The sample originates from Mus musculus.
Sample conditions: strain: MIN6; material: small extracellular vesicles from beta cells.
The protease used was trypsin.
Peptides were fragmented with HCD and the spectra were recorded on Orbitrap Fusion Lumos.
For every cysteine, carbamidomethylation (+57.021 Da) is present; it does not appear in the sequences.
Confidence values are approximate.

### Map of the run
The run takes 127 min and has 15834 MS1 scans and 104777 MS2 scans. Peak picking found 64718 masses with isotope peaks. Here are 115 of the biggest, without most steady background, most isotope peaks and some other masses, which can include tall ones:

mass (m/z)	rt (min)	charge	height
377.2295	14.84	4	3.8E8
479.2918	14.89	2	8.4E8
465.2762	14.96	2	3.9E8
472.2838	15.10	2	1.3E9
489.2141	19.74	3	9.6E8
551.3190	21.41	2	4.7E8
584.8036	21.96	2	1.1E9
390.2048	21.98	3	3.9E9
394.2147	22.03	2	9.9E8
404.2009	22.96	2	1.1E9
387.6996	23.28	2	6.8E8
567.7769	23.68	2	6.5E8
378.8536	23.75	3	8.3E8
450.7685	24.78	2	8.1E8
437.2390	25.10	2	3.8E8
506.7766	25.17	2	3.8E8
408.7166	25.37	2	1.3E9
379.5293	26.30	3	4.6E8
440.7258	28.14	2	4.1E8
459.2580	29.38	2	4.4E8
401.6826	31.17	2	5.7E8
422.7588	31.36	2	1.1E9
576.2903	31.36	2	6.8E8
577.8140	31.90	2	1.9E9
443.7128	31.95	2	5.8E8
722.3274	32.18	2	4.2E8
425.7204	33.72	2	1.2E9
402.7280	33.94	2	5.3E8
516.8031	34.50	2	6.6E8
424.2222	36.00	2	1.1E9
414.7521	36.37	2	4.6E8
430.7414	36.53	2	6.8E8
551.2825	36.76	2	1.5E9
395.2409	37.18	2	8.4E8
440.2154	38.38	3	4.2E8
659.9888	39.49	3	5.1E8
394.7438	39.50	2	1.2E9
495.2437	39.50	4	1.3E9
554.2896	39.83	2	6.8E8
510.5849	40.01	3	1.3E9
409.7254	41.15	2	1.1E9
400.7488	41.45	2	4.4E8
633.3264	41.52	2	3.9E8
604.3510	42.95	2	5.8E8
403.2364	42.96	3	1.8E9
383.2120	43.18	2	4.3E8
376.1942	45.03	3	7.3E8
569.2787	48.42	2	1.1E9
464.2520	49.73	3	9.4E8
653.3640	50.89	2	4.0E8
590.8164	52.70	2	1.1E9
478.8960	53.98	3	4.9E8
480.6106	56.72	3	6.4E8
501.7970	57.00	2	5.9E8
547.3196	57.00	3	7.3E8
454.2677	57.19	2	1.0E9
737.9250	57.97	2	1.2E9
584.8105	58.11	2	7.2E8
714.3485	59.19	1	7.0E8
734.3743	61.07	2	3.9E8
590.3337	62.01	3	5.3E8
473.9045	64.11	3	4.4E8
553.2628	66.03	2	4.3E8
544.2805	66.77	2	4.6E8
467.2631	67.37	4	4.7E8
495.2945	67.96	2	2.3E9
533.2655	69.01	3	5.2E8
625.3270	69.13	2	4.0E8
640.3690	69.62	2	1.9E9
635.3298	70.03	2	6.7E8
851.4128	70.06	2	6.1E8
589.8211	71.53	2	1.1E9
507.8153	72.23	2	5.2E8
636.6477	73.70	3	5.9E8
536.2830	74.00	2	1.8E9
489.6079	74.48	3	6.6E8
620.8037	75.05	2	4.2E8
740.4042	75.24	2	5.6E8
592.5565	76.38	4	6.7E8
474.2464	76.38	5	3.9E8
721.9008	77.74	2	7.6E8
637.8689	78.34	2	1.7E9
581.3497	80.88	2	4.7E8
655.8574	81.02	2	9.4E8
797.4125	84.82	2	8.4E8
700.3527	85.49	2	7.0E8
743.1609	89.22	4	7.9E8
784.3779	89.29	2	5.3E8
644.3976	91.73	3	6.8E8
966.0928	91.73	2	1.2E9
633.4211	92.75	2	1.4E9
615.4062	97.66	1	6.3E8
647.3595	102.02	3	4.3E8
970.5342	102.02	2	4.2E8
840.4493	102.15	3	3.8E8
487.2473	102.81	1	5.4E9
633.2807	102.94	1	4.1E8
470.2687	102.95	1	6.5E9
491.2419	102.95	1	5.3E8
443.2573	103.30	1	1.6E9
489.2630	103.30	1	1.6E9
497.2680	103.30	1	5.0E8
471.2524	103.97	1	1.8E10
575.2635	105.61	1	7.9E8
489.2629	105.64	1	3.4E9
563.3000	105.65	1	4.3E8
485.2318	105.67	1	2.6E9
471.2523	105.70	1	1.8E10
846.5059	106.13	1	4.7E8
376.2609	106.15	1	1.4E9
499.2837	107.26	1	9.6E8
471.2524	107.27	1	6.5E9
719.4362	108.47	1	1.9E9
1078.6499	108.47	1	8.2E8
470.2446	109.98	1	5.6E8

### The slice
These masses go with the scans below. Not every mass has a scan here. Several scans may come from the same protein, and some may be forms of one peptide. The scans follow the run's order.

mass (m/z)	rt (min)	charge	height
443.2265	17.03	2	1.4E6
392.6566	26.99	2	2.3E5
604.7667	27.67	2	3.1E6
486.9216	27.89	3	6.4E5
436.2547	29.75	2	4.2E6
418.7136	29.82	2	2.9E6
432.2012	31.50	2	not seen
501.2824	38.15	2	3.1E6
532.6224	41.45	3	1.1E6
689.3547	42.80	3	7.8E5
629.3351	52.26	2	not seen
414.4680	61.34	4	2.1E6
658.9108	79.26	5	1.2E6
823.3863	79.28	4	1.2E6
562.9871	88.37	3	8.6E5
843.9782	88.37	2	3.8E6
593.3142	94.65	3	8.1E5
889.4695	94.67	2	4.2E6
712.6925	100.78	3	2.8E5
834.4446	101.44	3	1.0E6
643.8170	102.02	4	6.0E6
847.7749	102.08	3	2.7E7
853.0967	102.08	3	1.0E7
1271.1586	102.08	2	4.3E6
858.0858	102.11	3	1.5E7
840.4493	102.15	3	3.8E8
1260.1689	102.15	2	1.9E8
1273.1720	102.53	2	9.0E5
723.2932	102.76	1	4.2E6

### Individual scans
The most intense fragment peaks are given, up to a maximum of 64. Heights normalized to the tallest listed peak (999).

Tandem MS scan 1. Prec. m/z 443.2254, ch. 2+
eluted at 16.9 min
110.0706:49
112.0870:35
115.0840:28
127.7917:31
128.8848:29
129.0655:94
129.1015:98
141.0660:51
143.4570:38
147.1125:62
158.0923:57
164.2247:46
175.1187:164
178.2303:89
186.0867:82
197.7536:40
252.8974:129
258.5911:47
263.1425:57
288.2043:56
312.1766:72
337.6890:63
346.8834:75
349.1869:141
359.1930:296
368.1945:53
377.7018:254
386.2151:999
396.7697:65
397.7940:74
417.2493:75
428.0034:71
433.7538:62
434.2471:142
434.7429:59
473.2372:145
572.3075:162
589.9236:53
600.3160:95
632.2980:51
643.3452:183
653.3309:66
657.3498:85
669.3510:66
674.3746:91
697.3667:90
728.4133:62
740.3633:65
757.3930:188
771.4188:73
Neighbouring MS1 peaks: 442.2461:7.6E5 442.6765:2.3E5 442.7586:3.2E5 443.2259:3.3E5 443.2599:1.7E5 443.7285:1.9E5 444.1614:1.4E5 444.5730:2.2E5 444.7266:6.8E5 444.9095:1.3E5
Fragment annotation: y1 at 147.1125; y3 at 359.1930; y4 at 473.2372; y5 at 572.3075; y6 at 643.3452; y7 at 757.3930; b2 at 129.0655; y1-18 at 129.1015; y7-17 at 740.3633
Putative peptide: GANAVNPDK
Confidence: 0.99

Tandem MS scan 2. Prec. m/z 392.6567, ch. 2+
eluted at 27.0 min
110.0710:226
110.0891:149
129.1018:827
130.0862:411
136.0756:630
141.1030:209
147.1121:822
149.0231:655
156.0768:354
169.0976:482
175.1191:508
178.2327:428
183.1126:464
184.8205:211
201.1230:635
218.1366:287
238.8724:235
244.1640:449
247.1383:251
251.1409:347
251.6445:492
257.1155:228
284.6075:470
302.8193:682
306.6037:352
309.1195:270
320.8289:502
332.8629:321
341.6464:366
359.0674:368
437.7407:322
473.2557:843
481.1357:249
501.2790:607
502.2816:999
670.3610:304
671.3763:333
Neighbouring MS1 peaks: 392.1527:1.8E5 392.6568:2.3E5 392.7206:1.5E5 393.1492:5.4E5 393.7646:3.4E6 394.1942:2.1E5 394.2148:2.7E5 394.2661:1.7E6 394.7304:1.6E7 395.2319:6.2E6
Fragment annotation: no assignments
Putative peptide: no peptide assigned

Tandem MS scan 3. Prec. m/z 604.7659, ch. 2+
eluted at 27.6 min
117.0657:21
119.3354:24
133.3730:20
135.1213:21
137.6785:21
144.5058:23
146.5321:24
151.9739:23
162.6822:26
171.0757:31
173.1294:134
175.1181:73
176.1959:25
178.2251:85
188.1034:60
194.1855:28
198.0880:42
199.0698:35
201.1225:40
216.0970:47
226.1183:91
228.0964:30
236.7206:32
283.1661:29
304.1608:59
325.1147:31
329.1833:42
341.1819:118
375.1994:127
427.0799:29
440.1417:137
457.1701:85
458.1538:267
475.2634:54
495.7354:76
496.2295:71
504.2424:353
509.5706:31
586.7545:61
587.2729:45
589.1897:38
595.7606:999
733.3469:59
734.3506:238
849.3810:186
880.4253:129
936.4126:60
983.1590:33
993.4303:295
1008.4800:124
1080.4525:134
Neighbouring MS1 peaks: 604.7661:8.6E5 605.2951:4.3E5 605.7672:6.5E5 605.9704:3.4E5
Fragment annotation: y1 at 175.1181; y2 at 304.1608; y3 at 375.1994; y4 at 504.2424; y6 at 734.3506; y7 at 849.3810; y8 at 936.4126; y9 at 993.4303; y10 at 1080.4525; b2 at 216.0970; b2-18 at 198.0880; b2-17 at 199.0698; b5-18 at 457.1701; b5-17 at 458.1538; b6-17 at 589.1897; a2 at 188.1034; prec-18^2 at 595.7606
Putative peptide: QSGSDMVEAER
Confidence: 0.99

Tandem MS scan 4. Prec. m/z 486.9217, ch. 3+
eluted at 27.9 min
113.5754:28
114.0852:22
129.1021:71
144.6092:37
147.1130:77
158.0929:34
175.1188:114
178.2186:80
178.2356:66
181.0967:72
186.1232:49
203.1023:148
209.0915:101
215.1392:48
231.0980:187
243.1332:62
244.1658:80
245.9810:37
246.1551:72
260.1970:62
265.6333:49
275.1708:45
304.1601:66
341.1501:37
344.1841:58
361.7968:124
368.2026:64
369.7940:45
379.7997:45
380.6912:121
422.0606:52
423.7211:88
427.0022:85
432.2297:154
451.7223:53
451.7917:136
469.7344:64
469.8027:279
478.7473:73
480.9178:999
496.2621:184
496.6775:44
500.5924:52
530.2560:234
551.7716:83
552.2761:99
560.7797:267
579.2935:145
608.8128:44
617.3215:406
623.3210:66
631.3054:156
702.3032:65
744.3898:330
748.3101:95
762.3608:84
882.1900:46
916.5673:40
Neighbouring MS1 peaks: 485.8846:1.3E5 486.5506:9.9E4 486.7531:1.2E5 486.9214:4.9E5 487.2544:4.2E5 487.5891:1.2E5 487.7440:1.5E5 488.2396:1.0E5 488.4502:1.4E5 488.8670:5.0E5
Fragment annotation: y1 at 175.1188; y5 at 579.2935; y6^2 at 368.2026; y7^2 at 432.2297; y8^2 at 496.2621; y9^2 at 560.7797; y10^2 at 617.3215; y1-17 at 158.0929; y7-17^2 at 423.7211; y9-18^2 at 551.7716; y10-17^2 at 608.8128; b2-17 at 209.0915; b10-18^2 at 552.2761; prec-18^3 at 480.9178; int. LE-28 at 215.1392; int. LE at 243.1332
Putative peptide: QPLEQQRPSGYR
Confidence: 0.99

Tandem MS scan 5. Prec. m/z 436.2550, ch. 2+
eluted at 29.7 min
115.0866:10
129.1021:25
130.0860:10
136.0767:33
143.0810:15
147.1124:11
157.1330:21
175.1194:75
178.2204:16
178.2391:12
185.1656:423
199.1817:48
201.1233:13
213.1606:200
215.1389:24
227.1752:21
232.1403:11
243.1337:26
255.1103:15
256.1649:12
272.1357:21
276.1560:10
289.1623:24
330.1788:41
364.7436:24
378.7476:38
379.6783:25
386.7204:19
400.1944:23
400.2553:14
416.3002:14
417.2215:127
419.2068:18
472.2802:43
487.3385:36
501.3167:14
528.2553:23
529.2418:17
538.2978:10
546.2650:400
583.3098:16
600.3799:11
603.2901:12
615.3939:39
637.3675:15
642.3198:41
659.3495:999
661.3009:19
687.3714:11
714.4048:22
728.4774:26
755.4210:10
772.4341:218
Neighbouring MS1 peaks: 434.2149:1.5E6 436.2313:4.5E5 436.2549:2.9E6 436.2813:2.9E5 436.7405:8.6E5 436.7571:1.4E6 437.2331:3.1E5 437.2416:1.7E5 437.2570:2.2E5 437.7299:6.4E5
Fragment annotation: y1 at 175.1194; y2 at 289.1623; y3 at 417.2215; y4 at 546.2650; y5 at 659.3495; y5^2 at 330.1788; y6 at 772.4341; y6^2 at 386.7204; b2 at 213.1606; y2-17 at 272.1357; y3-17 at 400.1944; y4-18 at 528.2553; y4-17 at 529.2418; y5-17 at 642.3198; a2 at 185.1656; int. LI-28 at 199.1817; int. IE-28 at 215.1389; int. LI at 227.1752; int. IE at 243.1337
Putative peptide: VLIEQNR
Confidence: 0.99

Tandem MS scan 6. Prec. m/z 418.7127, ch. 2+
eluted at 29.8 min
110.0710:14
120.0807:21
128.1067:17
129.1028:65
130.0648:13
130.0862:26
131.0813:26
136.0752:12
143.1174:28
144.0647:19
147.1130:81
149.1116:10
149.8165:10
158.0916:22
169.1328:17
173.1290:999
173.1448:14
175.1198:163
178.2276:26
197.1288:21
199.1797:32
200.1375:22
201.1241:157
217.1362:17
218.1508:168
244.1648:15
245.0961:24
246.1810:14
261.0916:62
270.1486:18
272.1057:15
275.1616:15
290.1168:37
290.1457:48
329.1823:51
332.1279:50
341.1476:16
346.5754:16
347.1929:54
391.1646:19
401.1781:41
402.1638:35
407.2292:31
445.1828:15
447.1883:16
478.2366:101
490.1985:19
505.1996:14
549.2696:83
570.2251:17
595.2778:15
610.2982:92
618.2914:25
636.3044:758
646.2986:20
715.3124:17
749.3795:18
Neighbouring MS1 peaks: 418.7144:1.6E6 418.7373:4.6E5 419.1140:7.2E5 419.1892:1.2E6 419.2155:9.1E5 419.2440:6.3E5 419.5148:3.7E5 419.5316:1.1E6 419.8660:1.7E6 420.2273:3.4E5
Fragment annotation: y1 at 147.1130; y2 at 218.1508; y3 at 347.1929; y4 at 478.2366; y5 at 549.2696; y6 at 636.3044; b2 at 201.1241; y1-18 at 129.1028; y1-17 at 130.0862; y3-18 at 329.1823; y6-18 at 618.2914; b3-18 at 270.1486; a2 at 173.1290; int. ME at 261.0916; int. SAM-18 at 272.1057; int. SAM at 290.1168; int. AME at 332.1279
Putative peptide: SLSAMEAK
Confidence: 0.99

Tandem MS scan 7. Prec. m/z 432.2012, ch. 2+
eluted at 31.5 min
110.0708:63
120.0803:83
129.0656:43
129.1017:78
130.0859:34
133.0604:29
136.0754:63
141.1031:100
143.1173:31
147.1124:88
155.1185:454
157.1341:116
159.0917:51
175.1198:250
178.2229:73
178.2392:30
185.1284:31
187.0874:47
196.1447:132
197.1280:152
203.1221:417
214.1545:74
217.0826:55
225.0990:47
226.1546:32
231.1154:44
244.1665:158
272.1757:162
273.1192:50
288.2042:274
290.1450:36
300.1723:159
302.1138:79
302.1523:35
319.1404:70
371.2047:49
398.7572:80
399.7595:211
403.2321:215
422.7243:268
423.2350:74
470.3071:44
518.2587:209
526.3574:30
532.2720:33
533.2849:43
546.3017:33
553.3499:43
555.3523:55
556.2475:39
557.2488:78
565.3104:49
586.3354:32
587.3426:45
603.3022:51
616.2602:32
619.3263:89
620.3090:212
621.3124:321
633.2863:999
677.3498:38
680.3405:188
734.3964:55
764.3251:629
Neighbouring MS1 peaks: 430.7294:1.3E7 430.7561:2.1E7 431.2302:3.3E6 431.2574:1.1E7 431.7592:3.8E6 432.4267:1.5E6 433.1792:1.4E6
Fragment annotation: y1 at 175.1198; y2 at 290.1450; y3 at 403.2321; y4 at 518.2587; y5 at 633.2863; y6 at 764.3251; b2 at 231.1154; y2-17 at 273.1192; y5-17 at 616.2602; b5-18 at 556.2475; a2 at 203.1221
Putative peptide: VMDDLDR
Confidence: 0.99

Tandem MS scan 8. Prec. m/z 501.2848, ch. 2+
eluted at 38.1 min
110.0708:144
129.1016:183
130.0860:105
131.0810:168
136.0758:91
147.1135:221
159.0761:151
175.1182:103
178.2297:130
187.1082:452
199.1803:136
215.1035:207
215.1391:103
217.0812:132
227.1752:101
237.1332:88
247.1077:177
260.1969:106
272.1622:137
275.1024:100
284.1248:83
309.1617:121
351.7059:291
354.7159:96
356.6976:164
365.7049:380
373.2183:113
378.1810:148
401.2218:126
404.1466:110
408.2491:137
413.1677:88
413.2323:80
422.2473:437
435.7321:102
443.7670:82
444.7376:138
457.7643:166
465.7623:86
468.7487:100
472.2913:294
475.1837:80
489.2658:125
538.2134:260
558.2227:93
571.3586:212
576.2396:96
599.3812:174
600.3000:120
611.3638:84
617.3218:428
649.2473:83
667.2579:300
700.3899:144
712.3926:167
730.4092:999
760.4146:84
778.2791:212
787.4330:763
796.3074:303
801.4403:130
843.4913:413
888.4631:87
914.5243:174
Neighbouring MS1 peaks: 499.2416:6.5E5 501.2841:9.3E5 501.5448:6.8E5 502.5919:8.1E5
Fragment annotation: y1 at 147.1135; y4 at 489.2658; y5 at 617.3218; y5^2 at 309.1617; y6 at 730.4092; y6^2 at 365.7049; y7 at 843.4913; y7^2 at 422.2473; y8 at 914.5243; y8^2 at 457.7643; b2 at 159.0761; b3 at 272.1622; y1-18 at 129.1016; y1-17 at 130.0860; y5-17 at 600.3000; y6-18 at 712.3926; y6-18^2 at 356.6976; a2 at 131.0810
Putative peptide: SAIIQNVEK
Confidence: 0.75

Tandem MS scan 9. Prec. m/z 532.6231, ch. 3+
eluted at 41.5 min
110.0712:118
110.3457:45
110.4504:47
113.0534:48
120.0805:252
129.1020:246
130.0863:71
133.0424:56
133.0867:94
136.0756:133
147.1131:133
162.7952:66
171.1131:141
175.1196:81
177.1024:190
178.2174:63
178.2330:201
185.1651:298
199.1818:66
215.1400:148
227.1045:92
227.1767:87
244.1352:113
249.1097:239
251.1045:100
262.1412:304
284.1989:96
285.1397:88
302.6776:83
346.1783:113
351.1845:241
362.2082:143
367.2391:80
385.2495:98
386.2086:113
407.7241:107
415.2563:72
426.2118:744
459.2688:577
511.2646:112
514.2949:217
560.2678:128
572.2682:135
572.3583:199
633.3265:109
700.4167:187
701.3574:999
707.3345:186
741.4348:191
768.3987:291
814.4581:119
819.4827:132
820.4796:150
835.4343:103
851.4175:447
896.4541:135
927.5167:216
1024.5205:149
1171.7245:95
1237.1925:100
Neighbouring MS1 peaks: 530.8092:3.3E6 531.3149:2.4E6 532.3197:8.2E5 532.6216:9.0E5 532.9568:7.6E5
Fragment annotation: y1 at 175.1196; y5 at 459.2688; y6 at 572.3583; y7 at 700.4167; b5 at 572.2682; b7 at 768.3987; b8 at 896.4541; b9 at 1024.5205; b12^2 at 633.3265
Putative peptide: KGEQEPVQQLGAVGR
Confidence: 0.99

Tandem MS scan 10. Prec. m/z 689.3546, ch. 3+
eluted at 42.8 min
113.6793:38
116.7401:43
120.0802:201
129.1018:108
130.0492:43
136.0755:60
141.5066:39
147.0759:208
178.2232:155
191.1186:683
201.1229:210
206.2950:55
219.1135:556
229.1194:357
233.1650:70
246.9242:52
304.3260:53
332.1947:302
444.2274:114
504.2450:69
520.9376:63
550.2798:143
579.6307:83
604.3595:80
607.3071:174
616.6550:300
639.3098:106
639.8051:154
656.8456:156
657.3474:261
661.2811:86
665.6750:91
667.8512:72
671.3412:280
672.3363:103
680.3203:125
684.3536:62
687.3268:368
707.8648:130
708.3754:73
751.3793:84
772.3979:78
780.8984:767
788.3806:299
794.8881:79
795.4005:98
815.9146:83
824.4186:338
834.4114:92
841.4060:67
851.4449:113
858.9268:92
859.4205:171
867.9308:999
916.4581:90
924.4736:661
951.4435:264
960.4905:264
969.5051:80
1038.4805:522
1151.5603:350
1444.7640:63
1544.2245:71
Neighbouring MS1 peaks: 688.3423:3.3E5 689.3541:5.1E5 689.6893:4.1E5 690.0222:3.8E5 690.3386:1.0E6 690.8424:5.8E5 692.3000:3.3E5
Fragment annotation: y1 at 147.0759; y5 at 504.2450; y12^2 at 667.8512; y14^2 at 780.8984; y15^2 at 824.4186; y17^2 at 924.4736; y17^3 at 616.6550; y18^3 at 665.6750; b2 at 219.1135; b3 at 332.1947; b16^2 at 867.9308; b18^2 at 960.4905; y1-17 at 130.0492; b16-18^2 at 858.9268; b16-17^2 at 859.4205; a2 at 191.1186; int. LS at 201.1229; F immonium at 120.0802
Putative peptide: AFLSSPEHVNRPINGN[Deamidated]GKQ
Confidence: 0.80
Not ruled out: AFLSSPEHVNRPIN[Deamidated]GNGKQ (0.05)
Same sequence; the site is what is uncertain.

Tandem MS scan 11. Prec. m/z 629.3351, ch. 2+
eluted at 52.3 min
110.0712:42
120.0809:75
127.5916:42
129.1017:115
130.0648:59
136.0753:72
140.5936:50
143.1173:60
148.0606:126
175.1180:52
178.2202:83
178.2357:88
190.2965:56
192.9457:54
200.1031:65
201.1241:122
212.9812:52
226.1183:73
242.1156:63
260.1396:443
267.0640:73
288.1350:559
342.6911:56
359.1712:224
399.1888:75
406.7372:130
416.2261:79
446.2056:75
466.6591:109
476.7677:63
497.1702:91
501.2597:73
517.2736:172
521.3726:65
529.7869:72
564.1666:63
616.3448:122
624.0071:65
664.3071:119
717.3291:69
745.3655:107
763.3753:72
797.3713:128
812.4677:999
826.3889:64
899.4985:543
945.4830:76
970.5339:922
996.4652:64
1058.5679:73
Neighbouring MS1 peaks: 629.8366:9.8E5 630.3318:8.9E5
Fragment annotation: y1 at 175.1180; y4 at 416.2261; y5 at 517.2736; y6 at 616.3448; y8 at 812.4677; y8^2 at 406.7372; y9 at 899.4985; y10 at 970.5339; b2 at 288.1350; b3 at 359.1712; b4 at 446.2056; y10-18^2 at 476.7677; a2 at 260.1396; int. VT at 201.1241; int. PGS at 242.1156
Putative peptide: TWASPVVTPGSR
Confidence: 0.99

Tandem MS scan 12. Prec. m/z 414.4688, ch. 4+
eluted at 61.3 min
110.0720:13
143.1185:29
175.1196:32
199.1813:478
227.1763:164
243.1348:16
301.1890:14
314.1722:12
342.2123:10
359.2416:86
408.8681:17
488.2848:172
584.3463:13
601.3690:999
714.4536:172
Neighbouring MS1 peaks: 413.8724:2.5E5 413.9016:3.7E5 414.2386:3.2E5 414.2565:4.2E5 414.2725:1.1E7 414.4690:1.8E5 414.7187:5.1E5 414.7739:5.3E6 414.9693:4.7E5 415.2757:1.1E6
Fragment annotation: y1 at 175.1196; y10^3 at 408.8681; a2 at 143.1185; H immonium at 110.0720
Putative peptide: GIFLHLSNQHEFGR
Confidence: 0.60

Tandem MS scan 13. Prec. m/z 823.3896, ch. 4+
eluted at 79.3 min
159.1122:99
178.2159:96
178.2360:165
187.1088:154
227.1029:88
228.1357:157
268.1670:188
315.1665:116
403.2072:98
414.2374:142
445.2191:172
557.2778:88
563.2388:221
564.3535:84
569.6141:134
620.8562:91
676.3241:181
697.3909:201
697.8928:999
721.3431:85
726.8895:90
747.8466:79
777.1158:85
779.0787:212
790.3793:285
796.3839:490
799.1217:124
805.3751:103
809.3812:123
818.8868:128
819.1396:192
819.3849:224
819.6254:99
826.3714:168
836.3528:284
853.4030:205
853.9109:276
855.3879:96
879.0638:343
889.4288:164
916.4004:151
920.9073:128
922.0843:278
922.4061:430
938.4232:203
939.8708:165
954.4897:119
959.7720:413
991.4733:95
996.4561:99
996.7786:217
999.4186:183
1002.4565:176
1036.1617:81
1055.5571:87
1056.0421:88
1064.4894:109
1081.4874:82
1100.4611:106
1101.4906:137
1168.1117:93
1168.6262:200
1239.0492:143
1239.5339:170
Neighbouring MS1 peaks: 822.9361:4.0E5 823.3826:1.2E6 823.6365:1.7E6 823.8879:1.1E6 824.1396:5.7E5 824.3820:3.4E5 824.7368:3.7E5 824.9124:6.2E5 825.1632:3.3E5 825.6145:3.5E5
Fragment annotation: y4 at 403.2072; y5 at 563.2388; y6 at 676.3241; y7 at 836.3528; y8 at 999.4186; y9 at 1100.4611; y15^2 at 939.8708; y18^2 at 1081.4874; y21^2 at 1239.0492; y21^3 at 826.3714; y22^3 at 855.3879; y23^3 at 879.0638; y24^3 at 922.0843; y25^3 at 959.7720; y26^3 at 1002.4565; y28^3 at 1064.4894; b2 at 187.1088; b4 at 414.2374; b3-18 at 268.1670; a2 at 159.1122; prec-18^4 at 818.8868; prec-17^4 at 819.1396; int. SVQ at 315.1665; prec-17^4 M+1 at 819.3849
Putative peptide: VSVQLEASPAFLAVPEKEQETYCICGNGR + a potassium ion in place of a proton (+37.956 Da) (site open)
Confidence: 0.90

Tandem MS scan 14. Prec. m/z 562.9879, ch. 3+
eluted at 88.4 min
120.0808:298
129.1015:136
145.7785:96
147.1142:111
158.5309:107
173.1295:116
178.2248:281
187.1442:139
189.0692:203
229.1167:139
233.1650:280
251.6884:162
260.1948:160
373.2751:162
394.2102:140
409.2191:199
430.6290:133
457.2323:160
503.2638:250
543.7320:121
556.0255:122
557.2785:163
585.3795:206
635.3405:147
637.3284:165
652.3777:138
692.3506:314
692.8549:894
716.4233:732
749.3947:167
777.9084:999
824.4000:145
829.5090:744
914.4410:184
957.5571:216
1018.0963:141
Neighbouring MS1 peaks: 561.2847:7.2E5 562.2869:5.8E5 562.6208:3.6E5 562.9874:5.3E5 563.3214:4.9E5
Fragment annotation: y1 at 147.1142; y2 at 260.1948; y3 at 373.2751; y3^2 at 187.1442; y6 at 716.4233; y7 at 829.5090; y9 at 957.5571; b4 at 503.2638; y1-18 at 129.1015; a2 at 233.1650; int. LDEV at 457.2323; F immonium at 120.0808
Putative peptide: IFQNLNGALDEVILK
Confidence: 0.99

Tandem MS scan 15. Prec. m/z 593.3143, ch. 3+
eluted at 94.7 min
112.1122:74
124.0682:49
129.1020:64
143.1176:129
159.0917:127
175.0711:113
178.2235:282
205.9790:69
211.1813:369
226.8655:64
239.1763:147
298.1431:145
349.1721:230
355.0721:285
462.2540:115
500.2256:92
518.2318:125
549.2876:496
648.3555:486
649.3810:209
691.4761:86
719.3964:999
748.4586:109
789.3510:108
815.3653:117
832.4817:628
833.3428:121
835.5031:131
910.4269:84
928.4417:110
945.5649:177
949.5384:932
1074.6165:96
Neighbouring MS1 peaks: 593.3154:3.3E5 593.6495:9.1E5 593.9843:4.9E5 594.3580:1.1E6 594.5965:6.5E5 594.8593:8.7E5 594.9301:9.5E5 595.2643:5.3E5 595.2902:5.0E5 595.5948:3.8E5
Fragment annotation: y3 at 349.1721; y4 at 462.2540; y5 at 549.2876; y6 at 648.3555; y7 at 719.3964; y8 at 832.4817; y9 at 945.5649; y10 at 1074.6165; y1-18 at 129.1020; b3-18 at 298.1431; b7-18 at 815.3653; b8-18 at 928.4417; a2 at 175.0711; W immonium at 159.0917
Putative peptide: DSITTWEILAVSLSDK
Confidence: 0.99

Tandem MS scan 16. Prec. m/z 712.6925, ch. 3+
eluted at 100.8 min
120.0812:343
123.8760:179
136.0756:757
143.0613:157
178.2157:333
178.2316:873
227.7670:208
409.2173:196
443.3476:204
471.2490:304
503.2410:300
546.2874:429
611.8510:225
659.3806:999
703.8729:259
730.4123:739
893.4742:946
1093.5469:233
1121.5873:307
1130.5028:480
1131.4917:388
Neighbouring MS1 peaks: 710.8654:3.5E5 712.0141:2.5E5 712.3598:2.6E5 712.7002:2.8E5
Fragment annotation: y4 at 546.2874; y5 at 659.3806; y6 at 730.4123; y7 at 893.4742; y9 at 1121.5873; b11 at 1130.5028; int. EDLI at 471.2490; Y immonium at 136.0756
Putative peptide: GAGDEDLIMLDIYAIEELR
Confidence: 0.90

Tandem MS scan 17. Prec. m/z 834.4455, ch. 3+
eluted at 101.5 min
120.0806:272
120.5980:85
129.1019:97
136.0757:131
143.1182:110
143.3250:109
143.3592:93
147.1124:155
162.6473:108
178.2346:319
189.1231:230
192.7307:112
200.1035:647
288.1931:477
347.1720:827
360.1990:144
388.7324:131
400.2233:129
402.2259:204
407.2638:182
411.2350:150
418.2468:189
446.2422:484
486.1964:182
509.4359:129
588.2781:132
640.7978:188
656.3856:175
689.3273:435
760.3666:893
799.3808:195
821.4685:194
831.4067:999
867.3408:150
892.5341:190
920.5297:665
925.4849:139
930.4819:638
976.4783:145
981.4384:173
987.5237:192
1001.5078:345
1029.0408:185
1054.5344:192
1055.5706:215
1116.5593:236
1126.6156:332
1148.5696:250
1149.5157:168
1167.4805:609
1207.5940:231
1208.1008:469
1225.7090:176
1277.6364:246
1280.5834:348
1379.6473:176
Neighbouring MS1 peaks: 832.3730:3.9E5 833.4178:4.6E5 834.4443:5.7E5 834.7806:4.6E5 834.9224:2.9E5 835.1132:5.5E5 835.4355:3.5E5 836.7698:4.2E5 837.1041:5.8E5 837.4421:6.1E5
Fragment annotation: y1 at 147.1124; y5 at 588.2781; y6 at 689.3273; y7 at 760.3666; y8 at 831.4067; y9 at 930.4819; y10 at 1001.5078; y11 at 1148.5696; y12 at 1277.6364; b2 at 200.1035; b3 at 347.1720; b4 at 446.2422; b6 at 656.3856; y1-18 at 129.1019; a4 at 418.2468; int. VPLP at 407.2638; F immonium at 120.0806
Putative peptide: AQFVPLPVSVSVEFAVAATD[Dehydrated]CIAK
Confidence: 0.80
Not ruled out: AQFVPLPVSVSVEFAVAAT[Dehydrated]DCIAK (0.05)
Same sequence; the site is what is uncertain.

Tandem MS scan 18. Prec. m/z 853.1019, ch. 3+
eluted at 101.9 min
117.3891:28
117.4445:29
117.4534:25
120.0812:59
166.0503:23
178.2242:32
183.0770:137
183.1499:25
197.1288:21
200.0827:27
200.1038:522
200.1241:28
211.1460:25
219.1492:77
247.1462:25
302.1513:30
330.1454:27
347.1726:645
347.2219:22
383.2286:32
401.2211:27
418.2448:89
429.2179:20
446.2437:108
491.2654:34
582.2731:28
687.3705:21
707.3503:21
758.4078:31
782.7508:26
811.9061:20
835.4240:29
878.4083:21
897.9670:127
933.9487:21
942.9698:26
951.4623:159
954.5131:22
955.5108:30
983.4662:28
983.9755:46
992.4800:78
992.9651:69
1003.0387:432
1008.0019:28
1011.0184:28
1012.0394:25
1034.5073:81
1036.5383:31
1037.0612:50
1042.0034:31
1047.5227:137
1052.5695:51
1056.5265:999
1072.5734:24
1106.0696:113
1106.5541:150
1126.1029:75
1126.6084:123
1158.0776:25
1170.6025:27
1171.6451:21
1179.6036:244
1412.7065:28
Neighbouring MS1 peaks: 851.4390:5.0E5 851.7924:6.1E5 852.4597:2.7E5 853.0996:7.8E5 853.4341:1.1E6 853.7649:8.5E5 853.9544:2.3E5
Fragment annotation: y4 at 491.2654; y6 at 707.3503; y18^2 at 951.4623; y19^2 at 1008.0019; y20^2 at 1056.5265; y21^2 at 1106.0696; y22^2 at 1179.6036; b2 at 200.1038; b3 at 347.1726; b4 at 446.2437; y20-18^2 at 1047.5227; y22-18^2 at 1170.6025; b2-17 at 183.0770; b3-17 at 330.1454; b4-17 at 429.2179; a4 at 418.2448; int. PL-28 at 183.1499; int. VP at 197.1288; int. PL at 211.1460; int. FV-28 at 219.1492; int. FV at 247.1462; int. PVSV at 383.2286; F immonium at 120.0812
Putative peptide: AQFVPLPVSVSVEFAVAATDCIAK, carrying a potassium ion in place of a proton (+37.956 Da) at an undetermined site
Confidence: 0.40

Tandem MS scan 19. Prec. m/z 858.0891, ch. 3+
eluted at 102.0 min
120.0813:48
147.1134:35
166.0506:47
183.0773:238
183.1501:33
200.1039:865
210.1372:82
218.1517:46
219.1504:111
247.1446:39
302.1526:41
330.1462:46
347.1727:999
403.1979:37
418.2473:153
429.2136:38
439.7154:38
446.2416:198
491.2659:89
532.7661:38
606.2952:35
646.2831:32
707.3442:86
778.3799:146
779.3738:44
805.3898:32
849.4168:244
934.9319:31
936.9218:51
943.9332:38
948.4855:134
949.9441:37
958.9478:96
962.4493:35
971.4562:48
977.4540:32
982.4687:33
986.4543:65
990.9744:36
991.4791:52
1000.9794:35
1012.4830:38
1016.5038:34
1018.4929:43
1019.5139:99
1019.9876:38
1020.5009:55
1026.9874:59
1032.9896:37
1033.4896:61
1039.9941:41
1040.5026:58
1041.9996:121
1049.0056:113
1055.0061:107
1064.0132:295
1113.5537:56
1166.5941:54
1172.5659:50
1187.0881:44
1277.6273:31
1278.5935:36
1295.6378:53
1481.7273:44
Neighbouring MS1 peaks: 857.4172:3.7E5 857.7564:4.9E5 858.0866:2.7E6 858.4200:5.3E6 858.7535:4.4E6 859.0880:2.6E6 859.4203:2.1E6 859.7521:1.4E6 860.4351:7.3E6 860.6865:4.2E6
Fragment annotation: no assignments
Putative peptide: no reliable match

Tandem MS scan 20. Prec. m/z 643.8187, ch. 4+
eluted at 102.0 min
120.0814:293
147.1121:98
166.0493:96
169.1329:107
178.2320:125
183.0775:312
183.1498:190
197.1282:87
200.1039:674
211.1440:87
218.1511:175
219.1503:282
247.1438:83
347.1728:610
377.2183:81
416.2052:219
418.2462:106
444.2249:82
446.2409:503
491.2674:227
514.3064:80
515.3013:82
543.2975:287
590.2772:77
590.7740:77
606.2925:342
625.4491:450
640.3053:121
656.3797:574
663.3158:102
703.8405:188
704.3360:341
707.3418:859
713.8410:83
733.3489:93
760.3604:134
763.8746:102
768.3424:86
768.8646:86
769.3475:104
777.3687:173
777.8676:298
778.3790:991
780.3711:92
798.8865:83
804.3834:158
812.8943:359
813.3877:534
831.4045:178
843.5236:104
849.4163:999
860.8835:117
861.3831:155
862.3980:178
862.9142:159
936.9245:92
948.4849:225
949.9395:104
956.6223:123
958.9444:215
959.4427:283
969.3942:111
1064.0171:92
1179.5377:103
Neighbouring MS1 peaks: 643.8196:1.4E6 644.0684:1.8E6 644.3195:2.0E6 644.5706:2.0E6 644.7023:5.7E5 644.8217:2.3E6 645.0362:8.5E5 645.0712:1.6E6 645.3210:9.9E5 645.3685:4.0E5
Fragment annotation: y1 at 147.1121; y2 at 218.1511; y4 at 491.2674; y5 at 606.2925; y6 at 707.3418; y7 at 778.3790; y8 at 849.4163; y9 at 948.4849; y16^2 at 860.8835; y18^2 at 958.9444; y20^2 at 1064.0171; b2 at 200.1039; b3 at 347.1728; b4 at 446.2409; b5 at 543.2975; b6 at 656.3797; y8-18 at 831.4045; y8-18^2 at 416.2052; y18-18^2 at 949.9395; b2-17 at 183.0775; a4 at 418.2462; a5 at 515.3013; int. VP-28 at 169.1329; int. PL-28 at 183.1498; int. VP at 197.1282; int. PL at 211.1440; int. FV-28 at 219.1503; int. FV at 247.1438; F immonium at 120.0814; y16^2 M+1 at 861.3831; y18^2 M+1 at 959.4427
Putative peptide: AQFVPLPVSVSVEFAVAATDCIAK with an iron(III) ion in place of three protons (+52.911 Da) (unlocalised)
Confidence: 0.90

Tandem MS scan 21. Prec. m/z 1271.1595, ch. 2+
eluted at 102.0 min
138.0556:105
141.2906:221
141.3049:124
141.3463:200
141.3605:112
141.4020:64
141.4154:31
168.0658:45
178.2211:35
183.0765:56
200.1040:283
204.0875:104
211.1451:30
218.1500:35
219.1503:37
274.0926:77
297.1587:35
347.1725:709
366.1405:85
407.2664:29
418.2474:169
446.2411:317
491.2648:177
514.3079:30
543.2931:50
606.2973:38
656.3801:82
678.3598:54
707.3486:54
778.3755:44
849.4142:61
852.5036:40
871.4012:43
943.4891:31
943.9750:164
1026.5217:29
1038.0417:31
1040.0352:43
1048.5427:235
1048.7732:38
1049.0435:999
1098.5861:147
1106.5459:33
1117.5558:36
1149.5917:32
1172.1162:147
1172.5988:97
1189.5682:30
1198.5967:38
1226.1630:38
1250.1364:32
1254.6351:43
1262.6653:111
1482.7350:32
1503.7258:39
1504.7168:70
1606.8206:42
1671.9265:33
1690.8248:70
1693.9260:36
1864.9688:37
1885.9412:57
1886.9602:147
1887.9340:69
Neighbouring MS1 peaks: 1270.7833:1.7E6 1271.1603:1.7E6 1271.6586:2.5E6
Compared with scan 20, this peptide measures about 30.94 Da lighter. Recurring here: that scan's b5, b6, y2, y4, y5, y6, y7 and y8. Moved by the same mass, divided by the ion's charge: that scan's y18^2 to 943.4891, y20^2 to 1048.5427.
Fragment annotation: y2 at 218.1500; y4 at 491.2648; y5 at 606.2973; y6 at 707.3486; y7 at 778.3755; y8 at 849.4142; y14 at 1503.7258; y18 at 1885.9412; y18^2 at 943.4891; y20^2 at 1048.5427; b2 at 200.1040; b3 at 347.1725; b4 at 446.2411; b5 at 543.2931; b6 at 656.3801; b8 at 852.5036; y20-17^2 at 1040.0352; b2-17 at 183.0765; a4 at 418.2474; prec-17^2 at 1262.6653; int. VPLP at 407.2664; y14 M+1 at 1504.7168
Putative peptide: AQFVPLPVSVSVEFAVAATDCIAK with a sodium ion in place of a proton (+21.982 Da); the site is not settled
Confidence: 0.90

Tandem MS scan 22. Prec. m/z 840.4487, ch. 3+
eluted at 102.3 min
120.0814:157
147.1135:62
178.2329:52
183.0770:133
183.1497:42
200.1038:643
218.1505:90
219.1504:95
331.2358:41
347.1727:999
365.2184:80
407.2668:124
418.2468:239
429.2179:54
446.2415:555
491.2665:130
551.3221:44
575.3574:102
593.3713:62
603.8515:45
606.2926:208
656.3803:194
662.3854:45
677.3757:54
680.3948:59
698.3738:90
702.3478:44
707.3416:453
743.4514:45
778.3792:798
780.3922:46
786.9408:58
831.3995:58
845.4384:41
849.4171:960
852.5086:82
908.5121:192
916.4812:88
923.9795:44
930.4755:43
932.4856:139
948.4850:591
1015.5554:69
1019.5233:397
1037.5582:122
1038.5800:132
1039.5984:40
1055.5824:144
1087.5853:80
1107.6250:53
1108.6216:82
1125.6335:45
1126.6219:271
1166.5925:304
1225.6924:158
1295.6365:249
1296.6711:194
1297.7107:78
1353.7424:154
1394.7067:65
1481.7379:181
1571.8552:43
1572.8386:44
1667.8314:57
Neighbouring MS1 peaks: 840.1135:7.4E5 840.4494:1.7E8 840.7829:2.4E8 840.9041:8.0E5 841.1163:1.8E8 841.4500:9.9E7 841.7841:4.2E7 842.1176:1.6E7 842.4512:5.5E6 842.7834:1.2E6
Against scan 21, this peptide measures about 21.98 Da lighter. The peaks in common include that scan's b6, b8, y2, y4, y5, y6, y7 and y8. Shifted by that mass, divided by the ion's charge: scan 21's y14 to 1481.7379, y18^2 to 932.4856, y20^2 to 1037.5582.
Fragment annotation: y1 at 147.1135; y2 at 218.1505; y3 at 331.2358; y4 at 491.2665; y5 at 606.2926; y6 at 707.3416; y7 at 778.3792; y8 at 849.4171; y9 at 948.4850; y10 at 1019.5233; y11 at 1166.5925; y12 at 1295.6365; y13 at 1394.7067; y14 at 1481.7379; y16 at 1667.8314; y18^2 at 932.4856; y20^2 at 1037.5582; b2 at 200.1038; b3 at 347.1727; b4 at 446.2415; b6 at 656.3803; b8 at 852.5086; b11 at 1125.6335; b13 at 1353.7424; b15 at 1571.8552; y8-18 at 831.3995; y9-18 at 930.4755; b2-17 at 183.0770; b4-17 at 429.2179; b11-18 at 1107.6250; a4 at 418.2468; int. VPLP at 407.2668; int. PLPVSV at 593.3713; F immonium at 120.0814
Putative peptide: AQFVPLPVSVSVEFAVAATDCIAK
Confidence: 0.99

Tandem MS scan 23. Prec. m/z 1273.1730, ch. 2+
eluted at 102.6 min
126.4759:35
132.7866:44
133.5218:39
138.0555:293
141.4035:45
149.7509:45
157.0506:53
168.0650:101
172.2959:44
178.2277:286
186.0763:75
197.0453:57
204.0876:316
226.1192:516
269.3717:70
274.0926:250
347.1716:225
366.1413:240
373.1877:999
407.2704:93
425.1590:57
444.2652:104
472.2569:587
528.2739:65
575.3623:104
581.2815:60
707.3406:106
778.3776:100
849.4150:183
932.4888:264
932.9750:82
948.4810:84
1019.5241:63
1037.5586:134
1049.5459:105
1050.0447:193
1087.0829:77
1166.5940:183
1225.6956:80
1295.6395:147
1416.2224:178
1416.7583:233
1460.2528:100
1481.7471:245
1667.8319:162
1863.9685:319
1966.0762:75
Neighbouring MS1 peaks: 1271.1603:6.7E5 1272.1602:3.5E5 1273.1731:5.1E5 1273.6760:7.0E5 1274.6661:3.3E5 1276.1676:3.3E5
Relative to scan 22, this peptide measures about 26.01 Da heavier. Recurring here: that scan's y9, y10, y11, y12, y14, y16, y18^2 and y20^2. Moved by the same mass: scan 22's b3 to 373.1877, b4 to 472.2569.
Fragment annotation: y6 at 707.3406; y7 at 778.3776; y8 at 849.4150; y9 at 948.4810; y10 at 1019.5241; y11 at 1166.5940; y12 at 1295.6395; y14 at 1481.7471; y16 at 1667.8319; y18 at 1863.9685; y18^2 at 932.4888; y20^2 at 1037.5586; y21^2 at 1087.0829; b2 at 226.1192; b3 at 373.1877; b4 at 472.2569; a4 at 444.2652
Putative peptide: [Delta:H(2)C(2)]-AQFVPLPVSVSVEFAVAATDCIAK
Confidence: 0.90

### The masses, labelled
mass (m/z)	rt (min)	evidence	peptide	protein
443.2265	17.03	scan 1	GANAVNPDK	Plod3
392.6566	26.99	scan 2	unlabelled	-
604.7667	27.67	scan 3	QSGSDMVEAER	-
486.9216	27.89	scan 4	QPLEQQRPSGYR	Igsf1
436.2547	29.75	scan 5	VLIEQNR	Plod3 (or a close relative)
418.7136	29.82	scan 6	SLSAMEAK	Aars1
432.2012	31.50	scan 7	VMDDLDR	Aars1
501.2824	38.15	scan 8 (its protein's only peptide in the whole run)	SAIIQNVEK (uncertain)	Plcg1, if the peptide is right (rests on one peptide)
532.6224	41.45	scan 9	KGEQEPVQQLGAVGR	Igsf1
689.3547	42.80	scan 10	AFLSSPEHVNRPINGN[Deamidated]GKQ (site uncertain)	Gstp1 (or a close relative)
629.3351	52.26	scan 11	TWASPVVTPGSR	Igsf1
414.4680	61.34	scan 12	GIFLHLSNQHEFGR (uncertain)	Plod3, if the peptide is right
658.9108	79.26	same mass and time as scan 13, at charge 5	VSVQLEASPAFLAVPEKEQETYCICGNGR plus a potassium ion in place of a proton (+37.956 Da), site not determined	-
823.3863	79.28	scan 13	VSVQLEASPAFLAVPEKEQETYCICGNGR with a potassium ion in place of a proton (+37.956 Da); the site is not settled	-
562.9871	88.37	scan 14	IFQNLNGALDEVILK	Plod3
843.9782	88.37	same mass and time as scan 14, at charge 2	IFQNLNGALDEVILK	Plod3
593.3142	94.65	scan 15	DSITTWEILAVSLSDK	-
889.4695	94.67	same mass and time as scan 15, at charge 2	DSITTWEILAVSLSDK	-
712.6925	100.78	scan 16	GAGDEDLIMLDIYAIEELR	Aars1
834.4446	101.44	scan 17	AQFVPLPVSVSVEFAVAATD[Dehydrated]CIAK (site uncertain)	-
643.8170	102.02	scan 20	AQFVPLPVSVSVEFAVAATDCIAK, carrying an iron(III) ion in place of three protons (+52.911 Da) at an undetermined site	-
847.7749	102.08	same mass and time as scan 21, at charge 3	AQFVPLPVSVSVEFAVAATDCIAK + a sodium ion in place of a proton (+21.982 Da) (site open)	-
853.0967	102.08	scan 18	AQFVPLPVSVSVEFAVAATDCIAK plus a potassium ion in place of a proton (+37.956 Da), site not determined (only a guess)	-
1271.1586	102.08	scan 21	AQFVPLPVSVSVEFAVAATDCIAK with a sodium ion in place of a proton (+21.982 Da) (unlocalised)	-
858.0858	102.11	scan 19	unlabelled	-
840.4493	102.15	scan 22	AQFVPLPVSVSVEFAVAATDCIAK	-
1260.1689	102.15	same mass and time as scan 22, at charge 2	AQFVPLPVSVSVEFAVAATDCIAK	-
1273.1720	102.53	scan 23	[Delta:H(2)C(2)]-AQFVPLPVSVSVEFAVAATDCIAK	-
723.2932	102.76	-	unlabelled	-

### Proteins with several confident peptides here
- Scans 1, 5 and 14: 3 peptides of Multifunctional procollagen lysine hydroxylase and glycosyltransferase LH3 (Plod3, Q9R0E1). These scans cover residues 33-41, 221-235 and 408-414 of its 741 residues. 1 of the peptides could also come from a close relative. Scan 12 may belong here too.
- Scans 4, 9 and 11: 3 peptides of Immunoglobulin superfamily member 1 (Igsf1, Q7TQA1). These scans cover residues 698-712, 764-775 and 1086-1097 of its 1317 residues.
- Scans 6, 7 and 16: 3 peptides of Alanine--tRNA ligase, cytoplasmic (Aars1, Q8BGQ7). These scans cover residues 456-474, 773-780 and 825-831 of its 968 residues.